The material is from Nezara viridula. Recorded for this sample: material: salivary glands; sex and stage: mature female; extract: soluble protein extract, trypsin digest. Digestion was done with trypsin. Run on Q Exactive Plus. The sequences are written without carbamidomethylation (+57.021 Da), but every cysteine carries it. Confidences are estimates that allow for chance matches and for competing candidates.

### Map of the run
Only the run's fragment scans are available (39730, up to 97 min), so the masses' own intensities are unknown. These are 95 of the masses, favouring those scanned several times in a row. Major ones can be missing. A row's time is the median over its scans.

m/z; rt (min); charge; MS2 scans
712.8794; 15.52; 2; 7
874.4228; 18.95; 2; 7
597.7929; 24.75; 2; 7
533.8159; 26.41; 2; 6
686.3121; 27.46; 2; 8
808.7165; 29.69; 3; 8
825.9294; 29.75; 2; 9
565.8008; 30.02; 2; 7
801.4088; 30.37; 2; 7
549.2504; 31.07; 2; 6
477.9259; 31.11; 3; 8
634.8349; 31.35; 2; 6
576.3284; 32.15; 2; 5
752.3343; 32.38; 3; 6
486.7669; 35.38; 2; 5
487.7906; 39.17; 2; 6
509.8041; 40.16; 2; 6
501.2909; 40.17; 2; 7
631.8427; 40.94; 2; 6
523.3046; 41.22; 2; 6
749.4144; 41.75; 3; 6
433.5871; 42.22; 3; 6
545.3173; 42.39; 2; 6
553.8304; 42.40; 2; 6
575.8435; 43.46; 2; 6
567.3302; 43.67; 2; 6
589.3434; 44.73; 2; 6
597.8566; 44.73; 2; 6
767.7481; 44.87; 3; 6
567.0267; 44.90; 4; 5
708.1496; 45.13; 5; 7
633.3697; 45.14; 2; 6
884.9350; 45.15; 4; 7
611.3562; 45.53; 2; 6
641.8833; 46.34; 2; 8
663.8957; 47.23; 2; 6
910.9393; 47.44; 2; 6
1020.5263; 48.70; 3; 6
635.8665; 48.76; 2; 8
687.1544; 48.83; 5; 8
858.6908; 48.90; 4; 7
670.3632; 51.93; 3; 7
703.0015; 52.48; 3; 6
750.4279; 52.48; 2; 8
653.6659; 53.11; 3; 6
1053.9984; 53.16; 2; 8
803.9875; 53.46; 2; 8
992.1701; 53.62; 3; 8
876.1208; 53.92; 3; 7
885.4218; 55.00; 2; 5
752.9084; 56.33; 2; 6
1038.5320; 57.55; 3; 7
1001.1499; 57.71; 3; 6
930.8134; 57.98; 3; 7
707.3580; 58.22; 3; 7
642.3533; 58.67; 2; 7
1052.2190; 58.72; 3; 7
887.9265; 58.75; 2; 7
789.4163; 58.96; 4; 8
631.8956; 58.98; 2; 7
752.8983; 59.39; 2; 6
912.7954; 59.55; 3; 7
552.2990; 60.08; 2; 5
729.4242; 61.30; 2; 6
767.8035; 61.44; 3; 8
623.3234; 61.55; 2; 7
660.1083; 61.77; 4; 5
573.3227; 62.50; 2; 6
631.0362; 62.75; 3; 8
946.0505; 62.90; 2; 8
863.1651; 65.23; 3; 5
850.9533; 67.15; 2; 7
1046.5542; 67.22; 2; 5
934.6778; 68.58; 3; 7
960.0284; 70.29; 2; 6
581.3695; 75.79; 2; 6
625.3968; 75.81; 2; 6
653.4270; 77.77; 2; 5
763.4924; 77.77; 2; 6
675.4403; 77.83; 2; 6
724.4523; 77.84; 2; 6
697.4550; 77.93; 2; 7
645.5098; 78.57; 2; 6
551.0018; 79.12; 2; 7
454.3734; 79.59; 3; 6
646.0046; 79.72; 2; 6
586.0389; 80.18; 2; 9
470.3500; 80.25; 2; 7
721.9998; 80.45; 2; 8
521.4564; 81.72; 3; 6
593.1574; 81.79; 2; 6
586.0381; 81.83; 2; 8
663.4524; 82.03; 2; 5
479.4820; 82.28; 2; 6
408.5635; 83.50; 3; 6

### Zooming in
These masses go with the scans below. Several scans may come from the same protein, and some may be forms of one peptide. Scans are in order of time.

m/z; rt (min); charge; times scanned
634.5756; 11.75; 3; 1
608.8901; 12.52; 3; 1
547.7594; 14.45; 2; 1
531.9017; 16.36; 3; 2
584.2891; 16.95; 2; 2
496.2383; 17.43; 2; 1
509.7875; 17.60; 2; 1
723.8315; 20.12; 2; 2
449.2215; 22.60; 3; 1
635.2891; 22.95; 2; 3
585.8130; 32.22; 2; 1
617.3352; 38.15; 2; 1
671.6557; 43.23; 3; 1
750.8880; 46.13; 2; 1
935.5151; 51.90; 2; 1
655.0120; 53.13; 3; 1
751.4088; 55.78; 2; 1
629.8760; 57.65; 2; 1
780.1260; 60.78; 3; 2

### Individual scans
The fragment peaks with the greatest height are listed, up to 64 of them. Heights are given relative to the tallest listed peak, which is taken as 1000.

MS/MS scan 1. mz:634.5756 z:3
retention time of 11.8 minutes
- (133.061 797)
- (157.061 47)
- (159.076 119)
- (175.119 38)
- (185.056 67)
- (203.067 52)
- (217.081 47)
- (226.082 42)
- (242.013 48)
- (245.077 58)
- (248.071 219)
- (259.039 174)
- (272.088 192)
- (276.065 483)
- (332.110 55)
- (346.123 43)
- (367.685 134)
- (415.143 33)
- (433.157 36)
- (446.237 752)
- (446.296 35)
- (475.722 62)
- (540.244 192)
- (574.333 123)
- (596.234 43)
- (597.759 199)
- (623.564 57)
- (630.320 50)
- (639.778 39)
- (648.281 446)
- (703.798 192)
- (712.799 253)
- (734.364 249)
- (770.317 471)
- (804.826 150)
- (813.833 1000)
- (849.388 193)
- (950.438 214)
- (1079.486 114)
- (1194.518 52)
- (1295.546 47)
Hits:
#1 DCSDETDETDCKPSSR 0.99
Peak annotations: 813.833 = y14++; 446.237 = y4+; 276.065 = b2+; 770.317 = y13++; 648.281 = y11++; 712.799 = y12++; 734.364 = y6+; 248.071 = a2+; 950.438 = y8+; 597.759 = y10++; 849.388 = y7+; 540.244 = y9++; 703.798 = y12-H2O++; 804.826 = y14-H2O++; 367.685 = y6++; 574.333 = y5+; 1079.486 = y9+; 185.056 = int. SD-H2O; 475.722 = y8++; 245.077 = int. DE; 332.110 = int. SDE; 203.067 = int. SD; 1194.518 = y10+; 217.081 = int. TD; 1295.546 = y11+; 346.123 = int. DET; 596.234 = y15+++; 175.119 = y1+; 433.157 = int. SDET

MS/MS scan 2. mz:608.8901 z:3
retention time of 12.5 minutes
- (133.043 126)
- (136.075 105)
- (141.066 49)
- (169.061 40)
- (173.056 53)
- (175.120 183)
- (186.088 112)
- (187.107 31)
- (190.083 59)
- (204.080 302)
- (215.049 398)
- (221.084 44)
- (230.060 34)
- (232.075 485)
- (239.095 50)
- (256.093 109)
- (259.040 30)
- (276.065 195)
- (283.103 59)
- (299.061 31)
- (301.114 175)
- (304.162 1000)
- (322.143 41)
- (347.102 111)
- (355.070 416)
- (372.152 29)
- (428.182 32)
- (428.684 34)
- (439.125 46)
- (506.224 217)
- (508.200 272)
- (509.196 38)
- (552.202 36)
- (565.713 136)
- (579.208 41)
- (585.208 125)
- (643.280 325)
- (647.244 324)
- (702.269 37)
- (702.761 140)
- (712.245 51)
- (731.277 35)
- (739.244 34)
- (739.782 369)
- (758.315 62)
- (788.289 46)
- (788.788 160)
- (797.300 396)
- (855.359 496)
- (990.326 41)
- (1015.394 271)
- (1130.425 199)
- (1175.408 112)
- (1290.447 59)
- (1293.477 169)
Hits:
#1 ACDGQYDCPDHSDER 0.99
Peak annotations: 304.162 = y2+; 855.359 = y7+; 232.075 = b2+; 797.300 = y13++; 739.782 = y12++; 643.280 = y5+; 647.244 = y10++; 204.080 = a2+; 508.200 = y8++; 1015.394 = y8+; 506.224 = y4+; 1130.425 = y9+; 276.065 = int. CD; 175.120 = y1+; 301.114 = int. DGQ; 1293.477 = y10+; 788.788 = y13-NH3++; 702.761 = y11-NH3++; 565.713 = y9++; 133.043 = imm(C(cam)); 585.208 = y14+++; 186.088 = int. GQ; 347.102 = b3+; 136.075 = imm(Y); 758.315 = y6+; 173.056 = int. DG; 788.289 = y13-H2O++; 322.143 = y5++; 702.269 = y11-H2O++; 552.202 = int. PDHSD; 731.277 = y12-NH3++; 428.684 = y7++ M+1; 428.182 = y7++

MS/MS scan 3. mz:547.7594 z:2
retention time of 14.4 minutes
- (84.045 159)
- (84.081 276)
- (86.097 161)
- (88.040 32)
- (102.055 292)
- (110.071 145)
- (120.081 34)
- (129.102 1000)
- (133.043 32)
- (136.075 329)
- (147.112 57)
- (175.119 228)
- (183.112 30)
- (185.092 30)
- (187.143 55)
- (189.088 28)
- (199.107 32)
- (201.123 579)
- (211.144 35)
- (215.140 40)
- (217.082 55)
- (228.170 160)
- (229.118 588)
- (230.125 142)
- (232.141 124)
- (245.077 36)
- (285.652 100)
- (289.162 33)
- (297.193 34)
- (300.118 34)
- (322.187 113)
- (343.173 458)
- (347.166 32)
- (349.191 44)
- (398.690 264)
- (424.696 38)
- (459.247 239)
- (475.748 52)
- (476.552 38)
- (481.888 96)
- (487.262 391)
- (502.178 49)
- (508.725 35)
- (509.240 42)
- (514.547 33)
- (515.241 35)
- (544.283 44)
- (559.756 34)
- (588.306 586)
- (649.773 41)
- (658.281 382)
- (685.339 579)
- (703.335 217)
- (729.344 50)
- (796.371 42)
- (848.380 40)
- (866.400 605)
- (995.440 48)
Hits:
#1 VEYDTPTNR 0.99
Peak annotations: 866.400 = y7+; 229.118 = b2+; 588.306 = y5+; 201.123 = a2+; 487.262 = y4+; 136.075 = imm(Y); 102.055 = imm(E); 175.119 = y1+; 703.335 = y6+; 84.045 = imm(E-H2O); 285.652 = y5-H2O++; 217.082 = int. DT; 995.440 = y8+; 424.696 = y7-H2O++; 289.162 = y2+; 199.107 = int. TP; 88.040 = imm(D); 189.088 = int. DT-CO

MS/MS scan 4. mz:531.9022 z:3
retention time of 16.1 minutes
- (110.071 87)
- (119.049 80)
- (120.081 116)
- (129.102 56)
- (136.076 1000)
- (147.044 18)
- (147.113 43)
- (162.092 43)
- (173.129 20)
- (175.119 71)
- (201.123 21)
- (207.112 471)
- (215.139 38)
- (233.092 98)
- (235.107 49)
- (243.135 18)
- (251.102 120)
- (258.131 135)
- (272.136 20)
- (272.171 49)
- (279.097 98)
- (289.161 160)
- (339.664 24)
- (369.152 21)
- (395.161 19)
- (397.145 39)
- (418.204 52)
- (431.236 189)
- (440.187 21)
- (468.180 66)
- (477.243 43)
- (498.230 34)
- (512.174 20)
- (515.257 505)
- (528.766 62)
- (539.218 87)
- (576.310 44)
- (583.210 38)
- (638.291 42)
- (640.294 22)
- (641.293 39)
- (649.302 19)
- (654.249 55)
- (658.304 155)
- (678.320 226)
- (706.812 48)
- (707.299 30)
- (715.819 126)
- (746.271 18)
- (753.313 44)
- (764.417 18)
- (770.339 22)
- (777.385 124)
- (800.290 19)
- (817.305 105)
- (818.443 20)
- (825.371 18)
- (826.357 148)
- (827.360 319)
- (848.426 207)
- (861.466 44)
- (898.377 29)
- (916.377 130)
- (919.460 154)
Hits:
#1 YDSGDHAAVYPENR 0.99
Peak annotations: 136.076 = imm(Y); 515.257 = y4+; 678.320 = y5+; 848.426 = y7+; 289.161 = y2+; 658.304 = y12++; 919.460 = y8+; 258.131 = y4++; 916.377 = b9+; 715.819 = y13++; 777.385 = y6+; 251.102 = a2+; 817.305 = b8+; 279.097 = b2+; 110.071 = imm(H); 175.119 = y1+; 528.766 = y9++; 418.204 = y3+; 706.812 = y13-H2O++; 397.145 = int. SGDH; 498.230 = y4-NH3+; 707.299 = y13-NH3++; 898.377 = b9-H2O+; 339.664 = y5++; 272.136 = y2-NH3+; 649.302 = y12-H2O++; 746.271 = b7+

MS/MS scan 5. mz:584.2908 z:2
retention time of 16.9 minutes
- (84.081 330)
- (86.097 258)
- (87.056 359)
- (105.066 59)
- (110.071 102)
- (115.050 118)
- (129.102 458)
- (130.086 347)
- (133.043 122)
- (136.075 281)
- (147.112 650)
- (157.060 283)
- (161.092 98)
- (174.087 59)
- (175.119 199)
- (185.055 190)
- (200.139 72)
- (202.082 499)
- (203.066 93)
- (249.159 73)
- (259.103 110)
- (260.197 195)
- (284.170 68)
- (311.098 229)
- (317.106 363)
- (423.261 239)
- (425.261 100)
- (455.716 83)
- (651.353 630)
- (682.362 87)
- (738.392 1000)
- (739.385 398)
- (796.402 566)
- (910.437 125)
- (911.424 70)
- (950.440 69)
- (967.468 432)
Hits:
#1 SDNISPEHLR 0.90
Peak annotations: 738.392 = y6+; 651.353 = y5+; 317.106 = b3+; 87.056 = imm(N); 86.097 = imm(L/I); 175.119 = y1+; 185.055 = b2-H2O+; 110.071 = imm(H); 425.261 = y3+; 203.066 = b2+
Probable second peptide in the scan: SNGNGGCVYIK [z=2] - 147.112 = y1+; 202.082 = b2+; 259.103 = b3+; 260.197 = y2+; 423.261 = y3+; 682.362 = y5+; 796.402 = y7+; 910.437 = y8+; 967.468 = y9+

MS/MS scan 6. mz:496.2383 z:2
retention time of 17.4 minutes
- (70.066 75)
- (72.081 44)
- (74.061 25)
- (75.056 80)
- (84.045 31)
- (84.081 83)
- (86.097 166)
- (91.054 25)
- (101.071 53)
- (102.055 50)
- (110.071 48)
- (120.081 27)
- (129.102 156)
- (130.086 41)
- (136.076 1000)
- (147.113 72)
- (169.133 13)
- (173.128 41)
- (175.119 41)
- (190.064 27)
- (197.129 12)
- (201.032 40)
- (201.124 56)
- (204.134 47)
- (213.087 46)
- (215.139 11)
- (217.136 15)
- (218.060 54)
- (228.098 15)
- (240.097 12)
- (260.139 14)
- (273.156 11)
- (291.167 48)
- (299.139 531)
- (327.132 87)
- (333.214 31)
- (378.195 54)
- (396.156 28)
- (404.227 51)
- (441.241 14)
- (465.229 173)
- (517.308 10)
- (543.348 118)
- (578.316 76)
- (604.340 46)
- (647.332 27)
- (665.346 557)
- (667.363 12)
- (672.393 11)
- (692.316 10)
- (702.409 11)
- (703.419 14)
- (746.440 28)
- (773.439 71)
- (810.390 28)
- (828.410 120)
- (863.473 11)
Hits:
#1 YYSISSSGK 0.99
Peak annotations: 136.076 = imm(Y); 665.346 = y7+; 299.139 = a2+; 465.229 = y5+; 86.097 = imm(L/I); 129.102 = y1-H2O+; 828.410 = y8+; 327.132 = b2+; 84.081 = imm(K-NH3); 578.316 = y6+; 147.113 = y1+; 201.124 = int. SI; 378.195 = y4+; 291.167 = y3+; 204.134 = y2+; 130.086 = y1-NH3+; 173.128 = int. SI-CO; 810.390 = y8-H2O+; 396.156 = b3-H2O+; 647.332 = y7-H2O+; 273.156 = y3-H2O+

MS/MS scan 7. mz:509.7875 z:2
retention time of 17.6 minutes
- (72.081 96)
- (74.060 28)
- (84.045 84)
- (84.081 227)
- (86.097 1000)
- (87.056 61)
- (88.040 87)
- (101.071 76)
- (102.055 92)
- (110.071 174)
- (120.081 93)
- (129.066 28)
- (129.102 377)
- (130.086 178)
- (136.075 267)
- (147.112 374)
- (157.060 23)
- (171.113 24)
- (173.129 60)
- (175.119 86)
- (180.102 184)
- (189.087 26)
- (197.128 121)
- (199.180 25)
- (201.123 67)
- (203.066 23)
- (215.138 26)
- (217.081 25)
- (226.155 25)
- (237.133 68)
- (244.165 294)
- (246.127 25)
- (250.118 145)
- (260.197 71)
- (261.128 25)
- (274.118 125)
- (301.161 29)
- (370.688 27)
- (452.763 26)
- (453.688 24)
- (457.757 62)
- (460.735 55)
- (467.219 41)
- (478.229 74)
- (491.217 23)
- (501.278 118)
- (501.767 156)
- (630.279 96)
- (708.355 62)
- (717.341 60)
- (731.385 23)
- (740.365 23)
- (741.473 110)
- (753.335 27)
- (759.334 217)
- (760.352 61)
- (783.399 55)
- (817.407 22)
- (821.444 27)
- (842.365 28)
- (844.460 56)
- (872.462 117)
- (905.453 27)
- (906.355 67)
Hits:
#1 NYDRPILK 0.60
#2 another sequence or form 0.40
Peak annotations: 86.097 = imm(L/I); 129.102 = y1-H2O+; 147.112 = y1+; 136.075 = imm(Y); 84.081 = imm(K-NH3); 130.086 = y1-NH3+; 250.118 = a2+; 501.278 = precursor-NH3++; 872.462 = b7+; 88.040 = imm(D); 260.197 = y2+; 87.056 = a1+; 452.763 = y7++

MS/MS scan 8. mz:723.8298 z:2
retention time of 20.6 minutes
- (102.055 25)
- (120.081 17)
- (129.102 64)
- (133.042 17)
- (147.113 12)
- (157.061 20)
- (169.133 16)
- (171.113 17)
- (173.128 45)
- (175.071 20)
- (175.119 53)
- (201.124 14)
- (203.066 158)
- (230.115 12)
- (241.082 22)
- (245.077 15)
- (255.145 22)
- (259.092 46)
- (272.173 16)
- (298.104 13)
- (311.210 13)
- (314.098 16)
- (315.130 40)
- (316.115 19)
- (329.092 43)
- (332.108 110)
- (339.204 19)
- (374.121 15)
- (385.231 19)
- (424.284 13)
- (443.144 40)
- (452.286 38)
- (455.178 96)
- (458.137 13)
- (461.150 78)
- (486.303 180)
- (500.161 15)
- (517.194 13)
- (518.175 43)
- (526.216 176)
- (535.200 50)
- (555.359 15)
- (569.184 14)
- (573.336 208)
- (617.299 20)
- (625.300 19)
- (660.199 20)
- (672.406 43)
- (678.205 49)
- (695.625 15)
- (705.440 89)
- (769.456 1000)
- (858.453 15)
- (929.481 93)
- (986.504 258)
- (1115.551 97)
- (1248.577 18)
Hits:
#1 SDEEGCPVSPTLR 0.99
Peak annotations: 769.456 = y7+; 986.504 = y9+; 573.336 = y5+; 486.303 = y4+; 203.066 = b2+; 332.108 = b3+; 1115.551 = y10+; 929.481 = y8+; 461.150 = b4+; 175.119 = y1+; 678.205 = b6+; 259.092 = int. EE; 672.406 = y6+; 518.175 = b5+; 443.144 = b4-H2O+; 102.055 = imm(E); 241.082 = int. EE-H2O; 660.199 = b6-H2O+; 175.071 = a2+; 385.231 = y7++; 316.115 = int. EEG; 133.042 = imm(C(cam)); 314.098 = b3-H2O+; 245.077 = int. DE; 500.161 = b5-H2O+; 374.121 = int. DEE; 298.104 = int. EEG-H2O

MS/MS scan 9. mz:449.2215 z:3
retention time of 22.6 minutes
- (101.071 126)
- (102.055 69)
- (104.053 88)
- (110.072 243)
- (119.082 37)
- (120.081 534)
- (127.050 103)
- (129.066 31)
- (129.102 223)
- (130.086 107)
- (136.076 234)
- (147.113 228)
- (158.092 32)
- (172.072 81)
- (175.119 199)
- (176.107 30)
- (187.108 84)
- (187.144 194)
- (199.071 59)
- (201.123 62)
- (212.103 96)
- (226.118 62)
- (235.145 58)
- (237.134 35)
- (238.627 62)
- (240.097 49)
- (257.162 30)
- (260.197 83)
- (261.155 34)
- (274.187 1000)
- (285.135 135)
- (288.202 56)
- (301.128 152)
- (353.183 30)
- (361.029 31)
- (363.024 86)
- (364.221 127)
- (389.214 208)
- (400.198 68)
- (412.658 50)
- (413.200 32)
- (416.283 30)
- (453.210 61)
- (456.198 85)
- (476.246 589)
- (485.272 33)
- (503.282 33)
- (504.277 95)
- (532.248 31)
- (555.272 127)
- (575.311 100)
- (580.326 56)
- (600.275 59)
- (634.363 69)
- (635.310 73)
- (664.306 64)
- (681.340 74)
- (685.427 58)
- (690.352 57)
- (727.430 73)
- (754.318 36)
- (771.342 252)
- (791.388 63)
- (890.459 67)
Hits:
#1 GNFHVTDVSDVR 0.99
Peak annotations: 274.187 = y2+; 476.246 = y4+; 120.081 = imm(F); 771.342 = b7+; 110.072 = imm(H); 389.214 = y3+; 175.119 = y1+; 301.128 = b3-H2O+; 285.135 = int. FH; 555.272 = b5+; 575.311 = y5+; 456.198 = b4+; 187.108 = int. VS; 172.072 = b2+; 890.459 = y8+; 791.388 = y7+; 201.123 = int. VT; 238.627 = y4++; 453.210 = int. HVTD; 754.318 = b7-NH3+; 237.134 = int. HV; 158.092 = y1-NH3+; 257.162 = y2-NH3+

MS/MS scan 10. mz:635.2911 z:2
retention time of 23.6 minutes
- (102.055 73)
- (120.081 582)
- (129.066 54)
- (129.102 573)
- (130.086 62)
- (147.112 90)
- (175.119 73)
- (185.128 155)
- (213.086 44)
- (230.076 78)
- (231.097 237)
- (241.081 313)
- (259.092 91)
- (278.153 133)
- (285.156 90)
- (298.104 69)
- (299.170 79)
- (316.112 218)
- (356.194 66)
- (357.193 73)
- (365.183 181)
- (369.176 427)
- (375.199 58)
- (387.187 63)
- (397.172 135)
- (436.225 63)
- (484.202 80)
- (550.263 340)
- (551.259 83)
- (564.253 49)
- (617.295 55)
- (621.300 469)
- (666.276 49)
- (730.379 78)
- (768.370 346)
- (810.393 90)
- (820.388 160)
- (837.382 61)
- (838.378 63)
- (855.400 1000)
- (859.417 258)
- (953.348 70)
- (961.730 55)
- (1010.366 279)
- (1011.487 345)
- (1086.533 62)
Hits:
#1 EEGVSFAGQSMK 0.99
Peak annotations: 855.400 = y8+; 120.081 = imm(F); 129.102 = y1-H2O+; 621.300 = y6+; 768.370 = y7+; 1011.487 = y10+; 550.263 = y5+; 241.081 = b2-H2O+; 231.097 = a2+; 316.112 = b3+; 365.183 = y3+; 397.172 = b4-H2O+; 278.153 = y2+; 259.092 = b2+; 147.112 = y1+; 484.202 = b5-H2O+; 102.055 = a1+; 298.104 = b3-H2O+; 838.378 = y8-NH3+; 130.086 = y1-NH3+; 837.382 = y8-H2O+; 129.066 = int. AG

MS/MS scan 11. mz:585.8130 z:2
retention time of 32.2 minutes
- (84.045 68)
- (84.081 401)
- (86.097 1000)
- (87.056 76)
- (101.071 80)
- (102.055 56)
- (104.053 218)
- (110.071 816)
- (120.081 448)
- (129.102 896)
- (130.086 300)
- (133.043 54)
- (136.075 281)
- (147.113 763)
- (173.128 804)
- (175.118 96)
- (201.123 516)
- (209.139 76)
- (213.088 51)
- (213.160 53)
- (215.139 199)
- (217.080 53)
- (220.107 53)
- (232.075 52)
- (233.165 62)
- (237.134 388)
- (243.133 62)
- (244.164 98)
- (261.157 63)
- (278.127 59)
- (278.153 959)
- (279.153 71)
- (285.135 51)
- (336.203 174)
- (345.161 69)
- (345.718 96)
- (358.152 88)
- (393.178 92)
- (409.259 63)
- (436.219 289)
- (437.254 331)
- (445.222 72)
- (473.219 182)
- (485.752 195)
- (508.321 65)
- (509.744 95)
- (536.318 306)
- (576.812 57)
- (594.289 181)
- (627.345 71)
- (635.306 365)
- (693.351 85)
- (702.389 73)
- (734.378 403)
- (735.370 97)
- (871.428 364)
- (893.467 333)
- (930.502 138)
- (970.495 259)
Hits:
#1 SIVHVLEDMK 0.99
Peak annotations: 86.097 = imm(L/I); 278.153 = y2+; 129.102 = y1-H2O+; 110.071 = imm(H); 173.128 = a2+; 147.113 = y1+; 201.123 = b2+; 734.378 = y6+; 84.081 = imm(K-NH3); 237.134 = int. VH; 635.306 = y5+; 871.428 = y7+; 893.467 = b8+; 437.254 = b4+; 536.318 = b5+; 130.086 = y1-NH3+; 436.219 = y7++; 970.495 = y8+; 104.053 = imm(M); 215.139 = int. LE-CO; 485.752 = y8++; 336.203 = int. VHV; 393.178 = y3+; 209.139 = int. VH-CO; 84.045 = imm(E-H2O); 508.321 = a5+; 243.133 = int. LE; 576.812 = precursor-H2O++; 102.055 = imm(E); 213.160 = int. IV

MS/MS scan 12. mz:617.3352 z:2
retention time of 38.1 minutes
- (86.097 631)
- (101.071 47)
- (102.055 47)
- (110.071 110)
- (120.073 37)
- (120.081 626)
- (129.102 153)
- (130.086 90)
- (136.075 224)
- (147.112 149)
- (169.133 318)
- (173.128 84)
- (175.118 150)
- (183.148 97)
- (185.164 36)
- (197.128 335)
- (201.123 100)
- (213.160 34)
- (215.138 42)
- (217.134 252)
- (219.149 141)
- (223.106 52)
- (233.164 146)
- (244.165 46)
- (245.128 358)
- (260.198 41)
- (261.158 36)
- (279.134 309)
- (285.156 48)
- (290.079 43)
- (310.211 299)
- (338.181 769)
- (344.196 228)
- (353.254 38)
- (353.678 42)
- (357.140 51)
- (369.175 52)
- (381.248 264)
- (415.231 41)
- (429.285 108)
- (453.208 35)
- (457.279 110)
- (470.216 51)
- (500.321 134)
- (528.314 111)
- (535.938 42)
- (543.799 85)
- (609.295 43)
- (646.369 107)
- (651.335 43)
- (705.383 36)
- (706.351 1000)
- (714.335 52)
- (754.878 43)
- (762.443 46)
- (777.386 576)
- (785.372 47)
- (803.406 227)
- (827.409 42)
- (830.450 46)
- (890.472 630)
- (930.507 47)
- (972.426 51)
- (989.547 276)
Hits:
#1 FPVLAPGVDYR 0.99
Peak annotations: 706.351 = y6+; 338.181 = y2+; 86.097 = imm(L/I); 890.472 = y8+; 120.081 = imm(F); 777.386 = y7+; 245.128 = b2+; 197.128 = int. PV; 169.133 = int. PV-CO; 310.211 = int. PVL; 989.547 = y9+; 381.248 = int. PVLA; 217.134 = a2+; 344.196 = b3+; 136.075 = imm(Y); 175.118 = y1+; 500.321 = a5+; 528.314 = b5+; 457.279 = b4+; 429.285 = a4+; 543.799 = y10++; 369.175 = int. PGVD; 609.295 = y5+; 353.678 = y6++; 185.164 = int. VL-CO; 453.208 = y3+; 213.160 = int. VL

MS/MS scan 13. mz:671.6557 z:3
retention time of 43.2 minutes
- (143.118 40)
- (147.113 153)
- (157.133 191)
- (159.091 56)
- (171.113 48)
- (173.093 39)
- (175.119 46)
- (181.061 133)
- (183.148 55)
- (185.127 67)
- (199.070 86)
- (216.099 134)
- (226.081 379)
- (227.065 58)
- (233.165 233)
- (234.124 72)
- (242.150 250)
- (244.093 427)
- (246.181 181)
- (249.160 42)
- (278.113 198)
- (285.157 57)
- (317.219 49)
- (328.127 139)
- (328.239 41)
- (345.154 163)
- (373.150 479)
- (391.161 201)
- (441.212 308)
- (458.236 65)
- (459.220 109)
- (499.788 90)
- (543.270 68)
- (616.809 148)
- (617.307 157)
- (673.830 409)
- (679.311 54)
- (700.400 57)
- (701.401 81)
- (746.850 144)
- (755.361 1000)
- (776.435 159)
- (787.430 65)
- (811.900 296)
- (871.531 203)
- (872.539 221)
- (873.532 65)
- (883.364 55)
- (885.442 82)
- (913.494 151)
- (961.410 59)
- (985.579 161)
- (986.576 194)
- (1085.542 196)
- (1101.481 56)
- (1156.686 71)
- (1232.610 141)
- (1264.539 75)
Hits:
#1 ENFIYNFGDHGGIMTAVK 0.99
Peak annotations: 755.361 = y14++; 373.150 = b3-H2O+; 244.093 = b2+; 673.830 = y13++; 226.081 = b2-H2O+; 811.900 = y15++; 391.161 = b3+; 278.113 = int. YN; 1085.542 = y11+; 246.181 = y2+; 776.435 = y8+; 617.307 = y12++ M+1; 147.113 = y1+; 913.494 = y9+; 616.809 = y12++; 746.850 = y14-NH3++; 1232.610 = y12+; 216.099 = a2+; 885.442 = y16++; 701.401 = y7-H2O+; 543.270 = y11++; 227.065 = b2-NH3+; 317.219 = y3+; 171.113 = int. GI; 143.118 = int. GI-CO; 173.093 = int. TA

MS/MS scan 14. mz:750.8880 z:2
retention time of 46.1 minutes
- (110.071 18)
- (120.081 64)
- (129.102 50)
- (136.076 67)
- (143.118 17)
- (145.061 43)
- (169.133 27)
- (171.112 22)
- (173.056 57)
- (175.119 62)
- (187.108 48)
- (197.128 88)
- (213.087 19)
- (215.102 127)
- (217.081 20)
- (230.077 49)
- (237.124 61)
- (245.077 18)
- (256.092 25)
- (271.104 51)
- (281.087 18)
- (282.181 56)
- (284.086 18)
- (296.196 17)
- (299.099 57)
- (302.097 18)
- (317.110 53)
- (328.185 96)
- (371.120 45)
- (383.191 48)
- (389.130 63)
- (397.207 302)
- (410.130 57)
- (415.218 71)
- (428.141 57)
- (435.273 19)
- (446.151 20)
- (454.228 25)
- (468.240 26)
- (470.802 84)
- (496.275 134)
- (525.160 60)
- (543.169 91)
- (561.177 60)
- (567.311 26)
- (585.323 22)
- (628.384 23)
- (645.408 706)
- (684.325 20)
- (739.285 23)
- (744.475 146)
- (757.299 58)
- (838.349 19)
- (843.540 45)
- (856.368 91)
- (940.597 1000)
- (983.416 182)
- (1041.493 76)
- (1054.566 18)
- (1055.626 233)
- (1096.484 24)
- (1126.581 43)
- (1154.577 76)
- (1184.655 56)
Hits:
#1 GDGSEDPVVPLFIR 0.99
Peak annotations: 940.597 = y8+; 645.408 = y5+; 1055.626 = y9+; 744.475 = y6+; 856.368 = b9+; 543.169 = b6-H2O+; 197.128 = int. PV; 470.802 = y8++; 120.081 = imm(F); 389.130 = int. DGSE; 175.119 = y1+; 561.177 = b6+; 757.299 = b8+; 173.056 = b2+; 299.099 = b4-H2O+; 428.141 = b5-H2O+; 1184.655 = y10+; 317.110 = b4+; 230.077 = b3+; 843.540 = y7+; 145.061 = a2+; 169.133 = int. PV-CO; 628.384 = y5-NH3+; 739.285 = b8-H2O+; 446.151 = b5+; 217.081 = int. SE; 435.273 = y3+; 838.349 = b9-H2O+; 213.087 = int. DP; 245.077 = int. ED; 296.196 = int. PVV

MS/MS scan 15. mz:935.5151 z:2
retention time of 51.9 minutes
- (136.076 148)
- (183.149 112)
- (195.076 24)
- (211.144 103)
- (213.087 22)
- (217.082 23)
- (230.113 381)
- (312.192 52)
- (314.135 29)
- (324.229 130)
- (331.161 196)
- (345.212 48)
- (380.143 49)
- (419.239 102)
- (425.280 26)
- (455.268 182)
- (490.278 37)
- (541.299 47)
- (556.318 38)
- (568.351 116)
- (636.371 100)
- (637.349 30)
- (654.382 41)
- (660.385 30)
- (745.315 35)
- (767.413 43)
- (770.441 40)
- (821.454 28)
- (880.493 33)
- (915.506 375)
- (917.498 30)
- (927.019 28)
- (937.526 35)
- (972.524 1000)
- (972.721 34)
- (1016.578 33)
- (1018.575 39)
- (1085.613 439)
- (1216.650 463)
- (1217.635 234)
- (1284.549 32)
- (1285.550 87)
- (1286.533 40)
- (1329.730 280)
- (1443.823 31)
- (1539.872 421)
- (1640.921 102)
Hits:
#1 TQTPIIMIGPGTGLAPFR 0.99
Peak annotations: 972.524 = y10+; 1216.650 = y12+; 1085.613 = y11+; 1539.872 = y15+; 230.113 = b2+; 915.506 = y9+; 1329.730 = y13+; 331.161 = b3+; 455.268 = int. PIIM; 324.229 = int. PII; 568.351 = int. PIIMI; 183.149 = int. PI-CO; 211.144 = int. PI; 419.239 = y3+; 1640.921 = y16+; 636.371 = b6-H2O+; 312.192 = int. TPI; 541.299 = b5+; 767.413 = b7-H2O+; 654.382 = b6+; 770.441 = y15++; 490.278 = y4+; 937.526 = b9-H2O+; 880.493 = b8-H2O+; 637.349 = b6-NH3+; 660.385 = y6+; 314.135 = b3-NH3+; 213.087 = b2-NH3+

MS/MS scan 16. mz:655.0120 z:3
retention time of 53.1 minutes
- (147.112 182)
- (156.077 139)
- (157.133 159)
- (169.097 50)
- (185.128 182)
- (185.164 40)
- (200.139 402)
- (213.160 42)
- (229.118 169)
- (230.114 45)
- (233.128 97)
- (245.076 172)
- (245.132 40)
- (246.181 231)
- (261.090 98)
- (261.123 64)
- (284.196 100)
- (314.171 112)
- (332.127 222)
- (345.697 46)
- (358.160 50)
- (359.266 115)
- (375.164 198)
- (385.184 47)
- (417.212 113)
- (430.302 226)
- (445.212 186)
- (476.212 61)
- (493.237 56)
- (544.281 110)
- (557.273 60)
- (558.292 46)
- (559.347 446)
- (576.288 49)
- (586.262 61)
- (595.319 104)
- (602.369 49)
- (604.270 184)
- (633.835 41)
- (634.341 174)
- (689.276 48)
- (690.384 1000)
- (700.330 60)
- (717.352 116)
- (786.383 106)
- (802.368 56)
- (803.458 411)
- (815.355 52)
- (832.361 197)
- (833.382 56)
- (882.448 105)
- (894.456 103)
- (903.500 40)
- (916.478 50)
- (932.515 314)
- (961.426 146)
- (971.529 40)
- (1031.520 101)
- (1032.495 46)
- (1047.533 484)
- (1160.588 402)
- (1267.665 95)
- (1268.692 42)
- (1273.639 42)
Hits:
#1 AKPYNTQLDELMEAIVK 0.99
Peak annotations: 690.384 = y6+; 1047.533 = y9+; 559.347 = y5+; 803.458 = y7+; 200.139 = b2+; 932.515 = y8+; 246.181 = y2+; 430.302 = y4+; 332.127 = int. MEA; 375.164 = int. PYN; 445.212 = int. LMEA; 604.270 = int. PYNTQ; 185.128 = int. AI; 147.112 = y1+; 245.076 = int. DE; 229.118 = int. LD; 157.133 = int. AI-CO; 717.352 = int. PYNTQL; 359.266 = y3+; 314.171 = int. EAI; 786.383 = b7-NH3+; 882.448 = y15++; 1031.520 = b9+; 284.196 = int. AIV; 261.090 = int. ME; 233.128 = int. PY-CO; 261.123 = int. PY; 476.212 = int. PYNT; 557.273 = b5-NH3+; 358.160 = int. LDE; 916.478 = b8+; 345.697 = y6++; 230.114 = int. TQ; 1273.639 = b11+; 213.160 = int. IV; 245.132 = int. LM; 185.164 = int. IV-CO

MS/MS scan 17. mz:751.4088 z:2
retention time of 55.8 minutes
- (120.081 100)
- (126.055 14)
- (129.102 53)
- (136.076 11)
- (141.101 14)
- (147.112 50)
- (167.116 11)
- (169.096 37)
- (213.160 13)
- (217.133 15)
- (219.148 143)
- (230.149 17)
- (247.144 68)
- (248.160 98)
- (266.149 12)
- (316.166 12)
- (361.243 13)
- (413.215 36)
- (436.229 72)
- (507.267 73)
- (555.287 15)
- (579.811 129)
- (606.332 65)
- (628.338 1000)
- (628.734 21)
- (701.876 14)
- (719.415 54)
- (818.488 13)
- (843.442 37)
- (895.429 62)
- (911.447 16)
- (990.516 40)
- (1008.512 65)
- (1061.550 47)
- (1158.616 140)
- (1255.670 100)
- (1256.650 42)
Hits:
#1 VFPPAFYFTAITK 0.99
Peak annotations: 628.338 = y11++; 219.148 = a2+; 1158.616 = y10+; 579.811 = y10++; 1255.670 = y11+; 120.081 = imm(F); 248.160 = y2+; 247.144 = b2+; 129.102 = y1-H2O+; 147.112 = y1+; 990.516 = y8+; 169.096 = int. PA; 413.215 = int. FPPA; 230.149 = y2-H2O+; 701.876 = y12++; 141.101 = int. PA-CO; 361.243 = y3+; 266.149 = int. PPA; 316.166 = int. PAF; 136.076 = imm(Y)
Probable second peptide in the scan: DGCLNFIEENDEVLVAGFGR [z=3] - 436.229 = y4+; 507.267 = y5+; 606.332 = y6+; 719.415 = y7+; 818.488 = y8+

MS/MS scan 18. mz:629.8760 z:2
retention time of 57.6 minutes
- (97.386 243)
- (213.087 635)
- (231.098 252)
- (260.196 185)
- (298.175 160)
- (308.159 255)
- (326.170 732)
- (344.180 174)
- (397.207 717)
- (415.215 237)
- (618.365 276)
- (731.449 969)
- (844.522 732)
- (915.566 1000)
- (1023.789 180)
Hits:
#1 ETIAILNMLIK 0.99
Peak annotations: 915.566 = y8+; 731.449 = y6+; 326.170 = b3-H2O+; 844.522 = y7+; 397.207 = b4-H2O+; 213.087 = b2-H2O+; 618.365 = y5+; 231.098 = b2+; 415.215 = b4+; 260.196 = y2+; 344.180 = b3+

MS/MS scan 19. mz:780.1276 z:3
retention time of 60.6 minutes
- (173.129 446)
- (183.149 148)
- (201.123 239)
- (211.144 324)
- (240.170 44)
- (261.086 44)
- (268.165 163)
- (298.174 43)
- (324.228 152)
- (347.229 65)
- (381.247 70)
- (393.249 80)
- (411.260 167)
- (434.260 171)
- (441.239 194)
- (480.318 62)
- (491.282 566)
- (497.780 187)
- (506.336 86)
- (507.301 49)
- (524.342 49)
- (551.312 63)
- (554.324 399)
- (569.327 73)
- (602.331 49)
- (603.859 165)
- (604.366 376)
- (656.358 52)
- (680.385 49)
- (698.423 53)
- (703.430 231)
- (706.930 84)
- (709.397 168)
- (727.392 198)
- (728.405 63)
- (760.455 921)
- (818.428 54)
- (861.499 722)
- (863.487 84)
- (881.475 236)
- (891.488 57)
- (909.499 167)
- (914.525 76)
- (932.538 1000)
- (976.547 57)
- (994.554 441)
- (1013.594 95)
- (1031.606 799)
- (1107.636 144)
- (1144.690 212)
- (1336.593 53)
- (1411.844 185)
Hits:
#1 TVPILSSASAPGLIVATGVLGSSLK 0.99
Peak annotations: 932.538 = y10+; 760.455 = y8+; 1031.606 = y11+; 861.499 = y9+; 491.282 = y5+; 173.129 = a2+; 604.366 = y6+; 211.144 = int. PI; 201.123 = b2+; 703.430 = y7+; 1144.690 = y12+; 1411.844 = y15+; 434.260 = y4+; 411.260 = b4+; 909.499 = b10-H2O+; 268.165 = int. PGL; 324.228 = int. PIL; 183.149 = int. PI-CO; 1013.594 = y11-H2O+; 506.336 = b5-H2O+; 393.249 = b4-H2O+; 914.525 = y10-H2O+; 569.327 = int. PILSSA; 381.247 = int. PGLI; 347.229 = y3+; 480.318 = int. PGLIV; 507.301 = y11-H2O++; 524.342 = b5+; 298.174 = b3+

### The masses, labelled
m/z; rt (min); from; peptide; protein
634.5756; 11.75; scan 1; DCSDETDETDCKPSSR; Sortilin-related receptor (A0A9P0E3D8)
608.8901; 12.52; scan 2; ACDGQYDCPDHSDER; Sortilin-related receptor (A0A9P0E3D8)
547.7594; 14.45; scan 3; VEYDTPTNR; NADPH--cytochrome P450 reductase (A0A9P0HBP7)
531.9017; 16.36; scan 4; YDSGDHAAVYPENR; NADPH--cytochrome P450 reductase (A0A9P0HBP7)
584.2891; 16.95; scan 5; SDNISPEHLR; Sortilin-related receptor (A0A9P0E3D8)
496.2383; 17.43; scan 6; YYSISSSGK; NADPH--cytochrome P450 reductase (A0A9P0HBP7)
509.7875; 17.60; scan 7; NYDRPILK (uncertain); Sortilin-related receptor (A0A9P0E3D8), if the peptide is right
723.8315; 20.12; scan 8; SDEEGCPVSPTLR; Sortilin-related receptor (A0A9P0E3D8)
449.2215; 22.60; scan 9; GNFHVTDVSDVR; Sortilin-related receptor (A0A9P0E3D8)
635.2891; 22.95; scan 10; EEGVSFAGQSMK; Ran GTPase-activating protein 1 (A0A9P0EFB4)
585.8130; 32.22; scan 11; SIVHVLEDMK; NADPH--cytochrome P450 reductase (A0A9P0HBP7)
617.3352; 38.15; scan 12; FPVLAPGVDYR; Sortilin-related receptor (A0A9P0E3D8)
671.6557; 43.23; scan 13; ENFIYNFGDHGGIMTAVK; Sortilin-related receptor (A0A9P0E3D8)
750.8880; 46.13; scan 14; GDGSEDPVVPLFIR; NADPH--cytochrome P450 reductase (A0A9P0HBP7)
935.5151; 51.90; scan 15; TQTPIIMIGPGTGLAPFR; NADPH--cytochrome P450 reductase (A0A9P0HBP7)
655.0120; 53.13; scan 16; AKPYNTQLDELMEAIVK; Ran GTPase-activating protein 1 (A0A9P0EFB4)
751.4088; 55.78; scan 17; VFPPAFYFTAITK; Sortilin-related receptor (A0A9P0E3D8)
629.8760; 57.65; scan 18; ETIAILNMLIK; Ran GTPase-activating protein 1 (A0A9P0EFB4)
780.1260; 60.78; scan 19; TVPILSSASAPGLIVATGVLGSSLK; Sortilin-related receptor (A0A9P0E3D8)

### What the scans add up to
- Scans 1, 2, 5, 8, 9, 12, 13, 17 and 19: 9 peptides of Sortilin-related receptor (NEZAVI_LOCUS730, A0A9P0E3D8). These scans cover residues 319-330, 410-419, 470-494, 515-532, 1179-1191, 1406-1420, 1460-1475, 1562-1574 and 1730-1740 of its 2139 residues. Scan 7 may belong here too.
- Scans 3, 4, 6, 11, 14 and 15: 6 peptides of NADPH--cytochrome P450 reductase (NEZAVI_LOCUS8780, A0A9P0HBP7). These scans cover residues 345-358, 457-466, 486-494, 507-515, 532-545 and 555-572 of its 708 residues.
- Scans 10, 16 and 18: 3 peptides of Ran GTPase-activating protein 1 (NEZAVI_LOCUS5708, A0A9P0EFB4). These scans cover residues 23-34, 459-475 and 565-575 of its 585 residues.